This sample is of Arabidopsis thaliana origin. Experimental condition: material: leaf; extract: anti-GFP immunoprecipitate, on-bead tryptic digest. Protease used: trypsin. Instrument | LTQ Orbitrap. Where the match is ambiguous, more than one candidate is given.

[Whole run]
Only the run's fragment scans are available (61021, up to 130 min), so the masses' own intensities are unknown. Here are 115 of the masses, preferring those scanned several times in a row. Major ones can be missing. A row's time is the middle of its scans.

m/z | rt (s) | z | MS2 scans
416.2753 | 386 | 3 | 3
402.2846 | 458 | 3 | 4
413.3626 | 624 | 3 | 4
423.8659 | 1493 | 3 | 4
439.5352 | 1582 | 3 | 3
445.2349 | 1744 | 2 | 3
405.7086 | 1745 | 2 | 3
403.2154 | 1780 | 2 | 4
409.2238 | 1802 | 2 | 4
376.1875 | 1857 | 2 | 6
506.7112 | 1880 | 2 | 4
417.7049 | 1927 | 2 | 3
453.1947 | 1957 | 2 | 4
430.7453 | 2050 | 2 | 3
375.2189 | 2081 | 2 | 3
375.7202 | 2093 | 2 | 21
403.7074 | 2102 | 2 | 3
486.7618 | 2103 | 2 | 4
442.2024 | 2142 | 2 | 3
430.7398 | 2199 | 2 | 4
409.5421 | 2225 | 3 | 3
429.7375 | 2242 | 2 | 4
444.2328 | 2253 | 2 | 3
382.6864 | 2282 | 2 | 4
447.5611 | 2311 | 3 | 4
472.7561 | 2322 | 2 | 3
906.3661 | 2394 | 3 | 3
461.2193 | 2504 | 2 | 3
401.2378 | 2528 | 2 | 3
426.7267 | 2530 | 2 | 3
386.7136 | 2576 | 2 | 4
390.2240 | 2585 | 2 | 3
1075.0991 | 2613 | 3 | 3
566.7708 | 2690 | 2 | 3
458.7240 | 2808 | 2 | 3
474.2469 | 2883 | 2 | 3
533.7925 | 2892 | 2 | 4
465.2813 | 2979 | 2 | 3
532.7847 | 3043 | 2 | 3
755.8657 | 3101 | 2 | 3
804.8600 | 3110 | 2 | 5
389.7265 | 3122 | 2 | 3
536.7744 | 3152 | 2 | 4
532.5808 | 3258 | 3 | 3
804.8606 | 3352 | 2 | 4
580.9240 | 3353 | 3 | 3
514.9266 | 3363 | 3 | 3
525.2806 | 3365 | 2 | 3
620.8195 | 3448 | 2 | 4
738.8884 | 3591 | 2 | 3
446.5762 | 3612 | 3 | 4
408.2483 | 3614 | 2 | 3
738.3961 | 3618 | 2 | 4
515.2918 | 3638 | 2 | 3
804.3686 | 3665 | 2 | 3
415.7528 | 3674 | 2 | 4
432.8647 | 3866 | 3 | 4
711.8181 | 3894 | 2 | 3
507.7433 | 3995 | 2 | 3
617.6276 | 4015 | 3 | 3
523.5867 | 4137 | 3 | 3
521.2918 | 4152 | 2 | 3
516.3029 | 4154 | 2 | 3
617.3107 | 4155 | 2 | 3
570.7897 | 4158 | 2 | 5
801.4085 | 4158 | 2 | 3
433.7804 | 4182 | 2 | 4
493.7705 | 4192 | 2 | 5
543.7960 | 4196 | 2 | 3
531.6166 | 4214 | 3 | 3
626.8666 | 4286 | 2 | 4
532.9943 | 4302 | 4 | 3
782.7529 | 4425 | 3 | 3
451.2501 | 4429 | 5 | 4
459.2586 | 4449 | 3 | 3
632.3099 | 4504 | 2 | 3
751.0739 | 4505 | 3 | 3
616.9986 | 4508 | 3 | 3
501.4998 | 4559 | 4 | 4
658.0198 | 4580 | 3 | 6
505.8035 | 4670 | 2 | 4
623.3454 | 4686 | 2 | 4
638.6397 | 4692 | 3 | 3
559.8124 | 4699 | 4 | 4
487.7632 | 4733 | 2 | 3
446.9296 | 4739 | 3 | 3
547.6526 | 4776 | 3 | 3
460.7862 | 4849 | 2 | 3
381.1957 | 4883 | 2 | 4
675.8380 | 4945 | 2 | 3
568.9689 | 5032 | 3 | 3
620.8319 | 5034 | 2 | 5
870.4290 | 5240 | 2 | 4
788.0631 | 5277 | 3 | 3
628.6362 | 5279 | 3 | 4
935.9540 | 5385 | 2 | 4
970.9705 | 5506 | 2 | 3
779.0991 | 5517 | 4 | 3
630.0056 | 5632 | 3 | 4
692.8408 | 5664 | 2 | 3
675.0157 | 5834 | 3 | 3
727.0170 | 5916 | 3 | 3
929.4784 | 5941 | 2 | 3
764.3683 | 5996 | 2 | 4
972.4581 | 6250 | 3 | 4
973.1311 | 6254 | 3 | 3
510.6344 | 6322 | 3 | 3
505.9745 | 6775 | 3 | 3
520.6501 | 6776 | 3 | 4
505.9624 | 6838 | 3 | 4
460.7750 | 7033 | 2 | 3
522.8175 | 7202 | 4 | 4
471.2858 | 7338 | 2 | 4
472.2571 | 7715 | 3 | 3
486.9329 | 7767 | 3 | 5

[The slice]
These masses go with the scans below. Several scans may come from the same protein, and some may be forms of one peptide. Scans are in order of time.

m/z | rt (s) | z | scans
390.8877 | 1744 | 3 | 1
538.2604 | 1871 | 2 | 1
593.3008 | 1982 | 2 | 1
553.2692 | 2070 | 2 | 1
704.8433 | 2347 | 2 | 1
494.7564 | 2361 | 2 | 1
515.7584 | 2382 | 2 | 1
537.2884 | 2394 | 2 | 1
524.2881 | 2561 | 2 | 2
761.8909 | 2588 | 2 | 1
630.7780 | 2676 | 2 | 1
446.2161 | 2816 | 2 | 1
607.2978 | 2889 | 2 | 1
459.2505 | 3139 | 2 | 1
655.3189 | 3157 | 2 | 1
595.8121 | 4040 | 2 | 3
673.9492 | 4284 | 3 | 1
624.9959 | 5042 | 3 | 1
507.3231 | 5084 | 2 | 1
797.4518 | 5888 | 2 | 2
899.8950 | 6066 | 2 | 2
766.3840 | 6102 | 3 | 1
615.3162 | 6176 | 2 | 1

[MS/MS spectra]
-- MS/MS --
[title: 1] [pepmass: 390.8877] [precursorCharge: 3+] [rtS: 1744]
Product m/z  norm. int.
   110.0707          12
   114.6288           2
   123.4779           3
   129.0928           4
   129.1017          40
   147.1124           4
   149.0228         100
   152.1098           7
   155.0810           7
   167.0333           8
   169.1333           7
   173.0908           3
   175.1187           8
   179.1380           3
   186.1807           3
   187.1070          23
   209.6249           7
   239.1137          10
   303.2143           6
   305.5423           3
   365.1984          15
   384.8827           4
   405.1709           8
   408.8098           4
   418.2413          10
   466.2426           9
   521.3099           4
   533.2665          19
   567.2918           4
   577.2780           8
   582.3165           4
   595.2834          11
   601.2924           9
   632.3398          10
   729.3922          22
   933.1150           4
Candidate peptides: {"EALKPVDDRK": "confident, 99%"}
Fragment ions: y1-H2O 129.10, y1 147.11, y2 2+ 152.11, a2 173.09, y3 2+ 209.62, y2 303.21, y6 2+ 365.20, precursor-H2O 3+ 384.88, y3 418.24, y9 2+ 521.31, y4 533.27, y5 632.34, y6 729.39

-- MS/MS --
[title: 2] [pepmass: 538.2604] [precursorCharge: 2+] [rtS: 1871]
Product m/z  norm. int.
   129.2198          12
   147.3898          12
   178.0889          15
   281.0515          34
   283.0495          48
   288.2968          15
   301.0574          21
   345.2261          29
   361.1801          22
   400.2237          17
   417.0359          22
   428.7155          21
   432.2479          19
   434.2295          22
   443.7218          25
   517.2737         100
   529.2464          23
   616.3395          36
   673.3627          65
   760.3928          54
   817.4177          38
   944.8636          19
Candidate peptides: {"SGGGGSGVGDVAR": "confident, 99%"}
Fragment ions: y3 345.23, y10-H2O 2+ 428.72, y5 517.27, y6 616.34, y7 673.36, y8 760.39, y9 817.42

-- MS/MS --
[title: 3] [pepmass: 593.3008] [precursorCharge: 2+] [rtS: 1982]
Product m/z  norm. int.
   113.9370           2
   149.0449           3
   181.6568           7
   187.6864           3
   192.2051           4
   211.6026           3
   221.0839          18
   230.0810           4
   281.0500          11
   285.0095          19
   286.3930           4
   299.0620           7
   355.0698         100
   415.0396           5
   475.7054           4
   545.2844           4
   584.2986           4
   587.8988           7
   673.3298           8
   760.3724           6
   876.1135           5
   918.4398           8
Candidate peptides: {"GPLGTSQGGANAR": "fairly confident, 90%"}
Fragment ions: y6 545.28, precursor-H2O 2+ 584.30, y7 673.33, y8 760.37, y10 918.44

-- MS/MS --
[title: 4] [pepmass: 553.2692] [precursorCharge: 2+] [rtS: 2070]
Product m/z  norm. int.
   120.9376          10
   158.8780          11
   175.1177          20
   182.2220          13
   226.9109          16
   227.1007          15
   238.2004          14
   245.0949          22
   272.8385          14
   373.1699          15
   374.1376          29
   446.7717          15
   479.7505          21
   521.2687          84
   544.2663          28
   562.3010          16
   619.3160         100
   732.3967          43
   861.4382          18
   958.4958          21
Candidate peptides: {"M(+15.99)PEIGATSQR": "confident, 99%"}
Fragment ions: y1 175.12, internal-PE 227.10, b2 245.09, b3 374.14, y9 2+ 479.75, precursor-CH4SO 2+ 521.27, precursor-H2O 2+ 544.27, y5 562.30, y6 619.32, y7 732.40, y8 861.44, y9 958.50

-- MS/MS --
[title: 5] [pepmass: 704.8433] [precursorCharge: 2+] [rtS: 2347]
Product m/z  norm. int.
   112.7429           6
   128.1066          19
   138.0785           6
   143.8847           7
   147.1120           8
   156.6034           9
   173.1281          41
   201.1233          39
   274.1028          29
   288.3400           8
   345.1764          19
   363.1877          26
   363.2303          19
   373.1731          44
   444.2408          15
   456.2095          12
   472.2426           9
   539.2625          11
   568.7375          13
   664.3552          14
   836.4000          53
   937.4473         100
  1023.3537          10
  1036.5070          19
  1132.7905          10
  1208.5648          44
Candidate peptides: {"VTGDVTGDTTVSEK": "confident, 99%"}
Fragment ions: y1 147.11, a2 173.13, b2 201.12, internal-TGD 274.10, y3-H2O 345.18, y3 363.19, b4 373.17, y4-H2O 444.24, b5 472.24, y6 664.36, y8 836.40, y9 937.45, y10 1036.51, y12 1208.56

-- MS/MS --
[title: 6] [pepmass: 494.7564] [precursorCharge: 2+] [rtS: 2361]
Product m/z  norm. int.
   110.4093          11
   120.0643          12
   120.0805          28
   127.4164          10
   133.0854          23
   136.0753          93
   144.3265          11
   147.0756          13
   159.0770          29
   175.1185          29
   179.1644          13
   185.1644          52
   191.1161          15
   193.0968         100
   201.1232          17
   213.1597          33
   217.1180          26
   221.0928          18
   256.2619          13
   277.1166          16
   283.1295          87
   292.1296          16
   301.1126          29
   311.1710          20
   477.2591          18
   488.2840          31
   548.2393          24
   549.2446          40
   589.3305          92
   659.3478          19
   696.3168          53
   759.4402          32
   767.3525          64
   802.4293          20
Candidate peptides: {"DANVTVVDR": "fairly confident, 85%", "something else": "doubtful, 15%"}
Fragment ions: a2 159.08, y1 175.12, b3 301.11, y4 488.28, y5 589.33, y7 802.43

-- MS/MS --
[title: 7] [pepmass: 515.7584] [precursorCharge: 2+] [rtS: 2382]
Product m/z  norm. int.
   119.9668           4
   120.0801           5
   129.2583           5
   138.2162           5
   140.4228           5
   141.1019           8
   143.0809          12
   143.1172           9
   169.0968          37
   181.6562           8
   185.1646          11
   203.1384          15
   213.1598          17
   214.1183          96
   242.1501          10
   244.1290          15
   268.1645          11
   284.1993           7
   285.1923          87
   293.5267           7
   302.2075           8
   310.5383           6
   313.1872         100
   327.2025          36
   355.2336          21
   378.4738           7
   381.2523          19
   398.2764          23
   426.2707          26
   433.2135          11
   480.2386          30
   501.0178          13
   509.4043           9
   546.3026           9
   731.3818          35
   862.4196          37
Candidate peptides: {"APMGGALGNSR": "confident, 99%"}
Fragment ions: a2 141.10, b2 169.10, internal-GAL 242.15, y4 433.21, y10 2+ 480.24, y5 546.30, y8 731.38, y9 862.42

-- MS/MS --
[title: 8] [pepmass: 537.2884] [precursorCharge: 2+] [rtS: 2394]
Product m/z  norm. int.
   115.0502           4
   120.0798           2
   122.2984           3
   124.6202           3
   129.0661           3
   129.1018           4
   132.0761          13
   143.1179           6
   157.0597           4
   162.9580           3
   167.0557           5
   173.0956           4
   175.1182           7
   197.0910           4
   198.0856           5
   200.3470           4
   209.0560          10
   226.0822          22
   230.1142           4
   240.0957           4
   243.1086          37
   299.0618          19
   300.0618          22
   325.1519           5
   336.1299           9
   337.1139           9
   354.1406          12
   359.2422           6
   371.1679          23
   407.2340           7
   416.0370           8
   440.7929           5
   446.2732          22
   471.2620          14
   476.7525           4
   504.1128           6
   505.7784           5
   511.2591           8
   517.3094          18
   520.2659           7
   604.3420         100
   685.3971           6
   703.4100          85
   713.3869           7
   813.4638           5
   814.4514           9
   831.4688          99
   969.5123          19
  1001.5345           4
Candidate peptides: {"NQQVSASALR": "confident, 99%"}
Fragment ions: y1 175.12, b2-NH3 226.08, internal-ASA 230.11, b2 243.11, b3-NH3 354.14, y3 359.24, b3 371.17, y8-H2O 2+ 407.23, y4 446.27, y9-H2O 2+ 471.26, y5 517.31, y6 604.34, y7-H2O 685.40, y7 703.41, y8-H2O 813.46, y8 831.47

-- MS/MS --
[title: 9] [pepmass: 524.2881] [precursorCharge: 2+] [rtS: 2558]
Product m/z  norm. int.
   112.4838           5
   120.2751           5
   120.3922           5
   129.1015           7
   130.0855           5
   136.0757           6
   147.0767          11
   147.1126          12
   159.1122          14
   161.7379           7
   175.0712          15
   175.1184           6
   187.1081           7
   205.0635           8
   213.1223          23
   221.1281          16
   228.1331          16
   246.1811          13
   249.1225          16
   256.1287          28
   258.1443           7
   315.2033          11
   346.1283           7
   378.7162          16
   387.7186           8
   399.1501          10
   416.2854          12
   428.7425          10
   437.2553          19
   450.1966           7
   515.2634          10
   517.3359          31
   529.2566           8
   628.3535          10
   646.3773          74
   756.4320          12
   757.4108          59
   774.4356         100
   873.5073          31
Candidate peptides: {"SSVQETGLVK": "confident, 99%"}
Fragment ions: y1-H2O 129.10, y1-NH3 130.09, a2 147.08, y1 147.11, internal-SV-CO 159.11, b2 175.07, internal-SV 187.11, internal-VQ 228.13, y2 246.18, b3-H2O 256.13, y7-H2O 2+ 378.72, y7 2+ 387.72, y4 416.29, y8-NH3 2+ 428.74, y8 2+ 437.26, y5 517.34, y6 646.38, y7-H2O 756.43, y7-NH3 757.41, y7 774.44, y8 873.51

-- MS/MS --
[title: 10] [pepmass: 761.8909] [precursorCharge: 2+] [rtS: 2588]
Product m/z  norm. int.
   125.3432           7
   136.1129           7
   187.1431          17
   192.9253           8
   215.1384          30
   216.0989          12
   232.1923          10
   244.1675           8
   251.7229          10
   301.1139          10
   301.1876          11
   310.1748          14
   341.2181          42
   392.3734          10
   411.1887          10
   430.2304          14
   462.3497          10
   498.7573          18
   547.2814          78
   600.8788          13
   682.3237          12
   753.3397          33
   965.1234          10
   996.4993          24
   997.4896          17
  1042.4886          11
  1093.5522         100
Candidate peptides: {"LTSQPPSEEAAAPPK": "fairly confident, 90%"}
Fragment ions: a2 187.14, b2 215.14, internal-SQ 216.10, y2 244.17, y3 341.22, internal-PPSE 411.19, b4 430.23, y10 2+ 498.76, y11 2+ 547.28, y10 996.50, y11 1093.55

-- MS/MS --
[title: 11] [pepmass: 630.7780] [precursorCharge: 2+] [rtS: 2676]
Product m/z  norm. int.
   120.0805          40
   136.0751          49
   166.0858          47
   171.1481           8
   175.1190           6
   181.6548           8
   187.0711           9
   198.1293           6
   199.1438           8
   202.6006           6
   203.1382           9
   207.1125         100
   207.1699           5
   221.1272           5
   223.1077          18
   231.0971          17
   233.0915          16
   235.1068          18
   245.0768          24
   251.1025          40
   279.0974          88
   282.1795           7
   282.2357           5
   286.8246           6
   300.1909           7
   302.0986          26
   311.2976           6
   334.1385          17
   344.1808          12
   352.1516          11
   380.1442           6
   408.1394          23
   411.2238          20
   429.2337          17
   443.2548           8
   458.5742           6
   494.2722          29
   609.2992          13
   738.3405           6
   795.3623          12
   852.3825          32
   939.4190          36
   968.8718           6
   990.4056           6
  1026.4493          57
Candidate peptides: {"SFSSGGEDGYVR": "confident, 99%"}
Fragment ions: imm F 120.08, imm Y 136.08, y1 175.12, internal-GE 187.07, a2 207.11, b2 235.11, internal-ED 245.08, internal-GED 302.10, y4 494.27, y5 609.30, y6 738.34, y7 795.36, y8 852.38, y9 939.42, y10 1026.45

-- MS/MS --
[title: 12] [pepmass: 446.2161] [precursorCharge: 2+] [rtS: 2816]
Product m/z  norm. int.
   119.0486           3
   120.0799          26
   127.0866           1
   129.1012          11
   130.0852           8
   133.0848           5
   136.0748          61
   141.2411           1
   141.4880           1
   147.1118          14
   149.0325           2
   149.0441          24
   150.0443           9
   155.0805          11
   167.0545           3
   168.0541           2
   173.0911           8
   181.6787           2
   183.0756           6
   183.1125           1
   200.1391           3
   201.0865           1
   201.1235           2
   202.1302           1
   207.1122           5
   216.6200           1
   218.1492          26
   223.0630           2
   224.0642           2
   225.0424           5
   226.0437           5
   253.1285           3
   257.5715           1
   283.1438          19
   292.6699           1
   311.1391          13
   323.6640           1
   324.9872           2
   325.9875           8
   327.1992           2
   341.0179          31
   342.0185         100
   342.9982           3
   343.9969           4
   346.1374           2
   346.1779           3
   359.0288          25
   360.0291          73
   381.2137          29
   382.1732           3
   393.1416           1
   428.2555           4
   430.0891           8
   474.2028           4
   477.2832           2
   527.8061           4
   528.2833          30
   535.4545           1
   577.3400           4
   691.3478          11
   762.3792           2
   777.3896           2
Candidate peptides: {"EAYFYAK": "confident, 99%"}
Fragment ions: imm F 120.08, y1-H2O 129.10, y1-NH3 130.09, imm Y 136.07, y1 147.11, a2 173.09, b2-H2O 183.08, y2-H2O 200.14, b2 201.09, y2-NH3 201.12, y2 218.15, b3-H2O 346.14, y5 2+ 346.18, y3 381.21, internal-AYF 382.17, internal-YFY 474.20, y4 528.28, y5 691.35, y6 762.38

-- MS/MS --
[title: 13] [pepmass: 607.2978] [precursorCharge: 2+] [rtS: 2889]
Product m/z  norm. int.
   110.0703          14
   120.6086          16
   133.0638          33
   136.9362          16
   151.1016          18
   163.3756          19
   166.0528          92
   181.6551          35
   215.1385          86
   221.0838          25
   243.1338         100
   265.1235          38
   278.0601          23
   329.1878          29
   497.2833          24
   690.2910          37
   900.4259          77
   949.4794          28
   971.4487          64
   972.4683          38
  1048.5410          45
Candidate peptides: {"IEAPIHSSNVM(+15.99)": "confident, 99%"}
Fragment ions: imm H 110.07, y1 166.05, a2 215.14, b2 243.13, y2 265.12, y6 690.29, y8 900.43, b9 949.48, y9 971.45, b10 1048.54

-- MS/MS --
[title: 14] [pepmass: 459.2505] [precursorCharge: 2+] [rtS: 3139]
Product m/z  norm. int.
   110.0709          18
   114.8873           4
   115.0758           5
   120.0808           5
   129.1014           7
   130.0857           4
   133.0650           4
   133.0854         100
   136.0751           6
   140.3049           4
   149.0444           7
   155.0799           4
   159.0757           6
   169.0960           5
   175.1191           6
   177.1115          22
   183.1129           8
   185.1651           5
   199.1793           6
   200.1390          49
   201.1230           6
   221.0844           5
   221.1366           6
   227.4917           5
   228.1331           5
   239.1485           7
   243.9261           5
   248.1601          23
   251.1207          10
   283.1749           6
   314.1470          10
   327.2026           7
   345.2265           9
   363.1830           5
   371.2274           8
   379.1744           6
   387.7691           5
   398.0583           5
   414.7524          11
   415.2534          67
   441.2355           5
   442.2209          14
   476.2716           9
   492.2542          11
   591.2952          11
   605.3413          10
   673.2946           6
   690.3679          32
Candidate peptides: {"NIVDLDTK": "confident, 98%"}
Fragment ions: y1-H2O 129.10, y1-NH3 130.09, a2 200.14, b2 228.13, y2 248.16, b3 327.20, y3 363.18, b4 442.22, y4 476.27, y5 591.30, y6 690.37

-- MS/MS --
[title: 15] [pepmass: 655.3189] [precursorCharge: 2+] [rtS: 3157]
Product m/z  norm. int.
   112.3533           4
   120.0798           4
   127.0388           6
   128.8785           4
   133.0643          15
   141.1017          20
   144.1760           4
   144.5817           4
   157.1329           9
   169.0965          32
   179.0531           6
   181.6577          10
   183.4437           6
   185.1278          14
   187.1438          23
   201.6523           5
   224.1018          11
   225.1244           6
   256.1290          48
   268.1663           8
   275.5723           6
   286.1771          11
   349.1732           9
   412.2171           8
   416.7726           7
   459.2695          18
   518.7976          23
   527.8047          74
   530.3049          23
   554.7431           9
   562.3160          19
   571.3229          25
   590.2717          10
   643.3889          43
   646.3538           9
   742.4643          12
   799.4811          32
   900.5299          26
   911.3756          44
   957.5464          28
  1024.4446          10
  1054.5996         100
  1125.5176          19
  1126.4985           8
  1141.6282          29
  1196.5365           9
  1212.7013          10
Candidate peptides: {"IATLSNMTESDK": "fairly confident, 90%"}
Fragment ions: a2 157.13, b2 185.13, b3-H2O 268.17, b3 286.18, y3 349.17, y10-NH3 2+ 554.74, y11-NH3 2+ 590.27, y8 911.38, y9 1024.44, y10 1125.52, y11 1196.54

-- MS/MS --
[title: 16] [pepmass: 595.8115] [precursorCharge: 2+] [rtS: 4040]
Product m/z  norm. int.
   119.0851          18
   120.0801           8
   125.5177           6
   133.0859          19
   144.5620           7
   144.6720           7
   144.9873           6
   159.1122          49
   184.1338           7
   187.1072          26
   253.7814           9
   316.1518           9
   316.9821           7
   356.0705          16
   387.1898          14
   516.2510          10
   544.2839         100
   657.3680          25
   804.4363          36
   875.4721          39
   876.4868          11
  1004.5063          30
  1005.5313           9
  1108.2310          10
Candidate peptides: {"SVEAFIPNTGR": "confident, 99%"}
Fragment ions: imm F 120.08, a2 159.11, b2 187.11, b3 316.15, b4 387.19, b5-H2O 516.25, y5 544.28, y6 657.37, y7 804.44, y8 875.47, y9 1004.51

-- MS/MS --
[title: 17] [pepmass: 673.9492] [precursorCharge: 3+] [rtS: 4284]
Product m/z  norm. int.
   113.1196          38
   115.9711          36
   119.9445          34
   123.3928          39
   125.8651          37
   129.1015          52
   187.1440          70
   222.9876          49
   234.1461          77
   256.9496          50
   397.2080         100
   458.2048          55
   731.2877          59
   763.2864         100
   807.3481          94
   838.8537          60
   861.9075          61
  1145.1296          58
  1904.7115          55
Candidate peptides: unknown

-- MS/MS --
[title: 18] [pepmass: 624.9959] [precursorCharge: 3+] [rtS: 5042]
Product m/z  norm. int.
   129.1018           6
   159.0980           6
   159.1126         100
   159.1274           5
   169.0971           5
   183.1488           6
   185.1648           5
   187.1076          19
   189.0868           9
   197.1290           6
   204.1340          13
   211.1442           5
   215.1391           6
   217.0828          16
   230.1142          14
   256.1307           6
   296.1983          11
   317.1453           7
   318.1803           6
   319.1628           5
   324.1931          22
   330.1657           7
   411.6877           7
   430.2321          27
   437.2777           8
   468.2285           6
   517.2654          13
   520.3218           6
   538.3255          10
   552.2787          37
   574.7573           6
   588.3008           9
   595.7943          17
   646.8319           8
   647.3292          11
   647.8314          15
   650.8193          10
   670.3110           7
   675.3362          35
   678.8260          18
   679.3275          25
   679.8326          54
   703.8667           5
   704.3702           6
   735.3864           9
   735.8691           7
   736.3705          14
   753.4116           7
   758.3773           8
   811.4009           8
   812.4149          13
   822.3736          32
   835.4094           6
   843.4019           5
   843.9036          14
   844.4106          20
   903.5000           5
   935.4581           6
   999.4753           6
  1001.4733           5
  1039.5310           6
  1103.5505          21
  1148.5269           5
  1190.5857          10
Candidate peptides: {"QIVLTQSPAIM(+15.99)SASPGQ(+0.98)K": "fairly confident, 85%", "something else": "doubtful, 15%"}
Fragment ions: y1-H2O 129.10, internal-SPA 256.13, internal-TQS 317.15, b3-NH3 324.19, y8 2+ 411.69, y4 430.23, b4-NH3 437.28, y9 2+ 468.23, y5 517.27, b5-NH3 538.33, y11 2+ 552.28, y6 588.30, y12 2+ 595.79, y13-H2O 2+ 650.82, y7 675.34, y15-NH3 2+ 758.38, y8 822.37, y9 935.46, y11 1103.55, y12 1190.59

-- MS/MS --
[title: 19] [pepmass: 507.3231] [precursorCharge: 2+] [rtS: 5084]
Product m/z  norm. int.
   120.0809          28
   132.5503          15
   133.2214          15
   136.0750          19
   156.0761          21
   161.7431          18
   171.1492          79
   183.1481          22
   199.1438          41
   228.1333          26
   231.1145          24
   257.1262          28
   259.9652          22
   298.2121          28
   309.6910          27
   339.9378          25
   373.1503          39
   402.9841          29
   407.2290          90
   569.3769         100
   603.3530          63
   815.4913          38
Candidate peptides: {"VVVIPVPYK": "confident, 98%"}
Fragment ions: imm Y 136.08, a2 171.15, b2 199.14, b3 298.21, y3 407.23, y5 603.35

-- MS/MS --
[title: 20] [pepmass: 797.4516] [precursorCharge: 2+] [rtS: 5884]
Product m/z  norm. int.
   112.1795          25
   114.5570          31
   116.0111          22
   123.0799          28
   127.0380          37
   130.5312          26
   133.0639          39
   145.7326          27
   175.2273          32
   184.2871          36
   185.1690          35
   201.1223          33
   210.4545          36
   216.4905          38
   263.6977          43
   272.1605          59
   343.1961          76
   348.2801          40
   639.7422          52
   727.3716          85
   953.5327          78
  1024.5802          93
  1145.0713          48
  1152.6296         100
Candidate peptides: {"SLAAVQALLSNQGPPK": "fairly confident, 90%"}
Fragment ions: b2 201.12, b3 272.16, b4 343.20, y7 727.37, y9 953.53, y10 1024.58, y11 1152.63

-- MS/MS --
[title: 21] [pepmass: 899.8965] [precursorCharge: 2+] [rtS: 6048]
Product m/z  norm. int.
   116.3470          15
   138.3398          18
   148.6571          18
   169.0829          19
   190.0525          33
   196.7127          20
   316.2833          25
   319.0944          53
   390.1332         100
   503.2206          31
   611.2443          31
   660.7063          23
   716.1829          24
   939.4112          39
Candidate peptides: {"(+42.01)-M(+15.99)EAIDELSQLSDSM(+15.99)R": "fairly confident, 90%"}
Fragment ions: b1 190.05, b2 319.09, b3 390.13, b4 503.22, y5 611.24, y8 939.41

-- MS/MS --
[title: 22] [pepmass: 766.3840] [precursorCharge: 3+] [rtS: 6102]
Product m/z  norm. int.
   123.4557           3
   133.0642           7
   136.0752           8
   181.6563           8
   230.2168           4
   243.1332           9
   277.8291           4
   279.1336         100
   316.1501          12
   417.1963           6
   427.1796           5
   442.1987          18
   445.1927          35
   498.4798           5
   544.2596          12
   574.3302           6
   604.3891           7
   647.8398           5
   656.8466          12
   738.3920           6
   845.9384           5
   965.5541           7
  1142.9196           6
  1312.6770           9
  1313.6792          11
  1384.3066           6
Candidate peptides: {"SDLEVPIAIRPTSETVM(+15.99)YPY": "fairly confident, 90%"}
Fragment ions: imm Y 136.08, internal-LE 243.13, y2 279.13, b3 316.15, a4 417.20, b4-H2O 427.18, y3 442.20, b4 445.19, b5 544.26

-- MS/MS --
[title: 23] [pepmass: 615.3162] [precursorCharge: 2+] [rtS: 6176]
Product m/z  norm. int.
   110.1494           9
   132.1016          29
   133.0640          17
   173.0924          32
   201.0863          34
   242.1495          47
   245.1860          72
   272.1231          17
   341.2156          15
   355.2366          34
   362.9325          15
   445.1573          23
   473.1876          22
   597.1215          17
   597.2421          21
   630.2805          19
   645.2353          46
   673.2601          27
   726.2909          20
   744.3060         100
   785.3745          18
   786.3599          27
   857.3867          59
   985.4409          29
Candidate peptides: {"AEADEEVLQIL": "confident, 99%"}
Fragment ions: y1 132.10, a2 173.09, b2 201.09, internal-LQ 242.15, y2 245.19, b3 272.12, internal-VLQ 341.22, internal-EADE 445.16, internal-DEEV 473.19, b6 645.24, b7-H2O 726.29, b7 744.31, b8 857.39, b9 985.44

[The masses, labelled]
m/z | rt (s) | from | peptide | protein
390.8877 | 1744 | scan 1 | EALKPVDDRK | HMGB1
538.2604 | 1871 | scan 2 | SGGGGSGVGDVAR | ASIL1
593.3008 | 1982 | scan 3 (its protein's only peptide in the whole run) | GPLGTSQGGANAR | TAF4B (rests on one peptide)
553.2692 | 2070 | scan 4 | M(+15.99)PEIGATSQR | At3g49470
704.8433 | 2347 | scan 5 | VTGDVTGDTTVSEK | DEK3
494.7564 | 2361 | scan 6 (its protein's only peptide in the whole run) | DANVTVVDR | Uncharacterized protein (A0A178UIN7) (rests on one peptide)
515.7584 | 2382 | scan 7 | APMGGALGNSR | ASIL1
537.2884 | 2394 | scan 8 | NQQVSASALR | DRP2B
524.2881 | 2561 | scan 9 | SSVQETGLVK | Leucine-rich repeat (LRR) family protein (A0A5S9Y680)
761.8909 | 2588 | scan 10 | LTSQPPSEEAAAPPK | CLC2
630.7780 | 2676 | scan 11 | SFSSGGEDGYVR | TIF3I1
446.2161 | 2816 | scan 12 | EAYFYAK | VSP1 (or a close relative)
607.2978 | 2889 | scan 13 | IEAPIHSSNVM(+15.99) | RPL24
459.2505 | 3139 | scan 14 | NIVDLDTK | RPS19C
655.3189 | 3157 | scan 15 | IATLSNMTESDK | CHUP1
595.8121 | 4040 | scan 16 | SVEAFIPNTGR | At3g62120
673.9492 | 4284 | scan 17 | unknown | -
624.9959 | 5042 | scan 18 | QIVLTQSPAIM(+15.99)SASPGQ(+0.98)K | -
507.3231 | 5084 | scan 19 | VVVIPVPYK | At3g62120
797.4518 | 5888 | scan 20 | SLAAVQALLSNQGPPK | DRP2B
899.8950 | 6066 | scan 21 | (+42.01)-M(+15.99)EAIDELSQLSDSM(+15.99)R | DRP2B
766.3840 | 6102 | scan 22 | SDLEVPIAIRPTSETVM(+15.99)YPY | At3g62120
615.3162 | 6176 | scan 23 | AEADEEVLQIL | At3g62120

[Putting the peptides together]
- Scans 2 and 7: 2 peptides of Trihelix transcription factor ASIL1 (ASIL1, Q9SYG2). These scans cover residues 198-208 and 287-299 of its 383 residues.
- Scans 8, 20 and 21: 3 peptides of Dynamin-2B (DRP2B, Q9LQ55). These scans cover residues 1-15, 99-108 and 215-230 of its 920 residues.
- Scans 16, 19, 22 and 23: 4 peptides of Proline--tRNA ligase, cytoplasmic (At3g62120, Q9M1R2). These scans cover residues 143-162, 213-223, 257-267 and 335-343 of its 530 residues.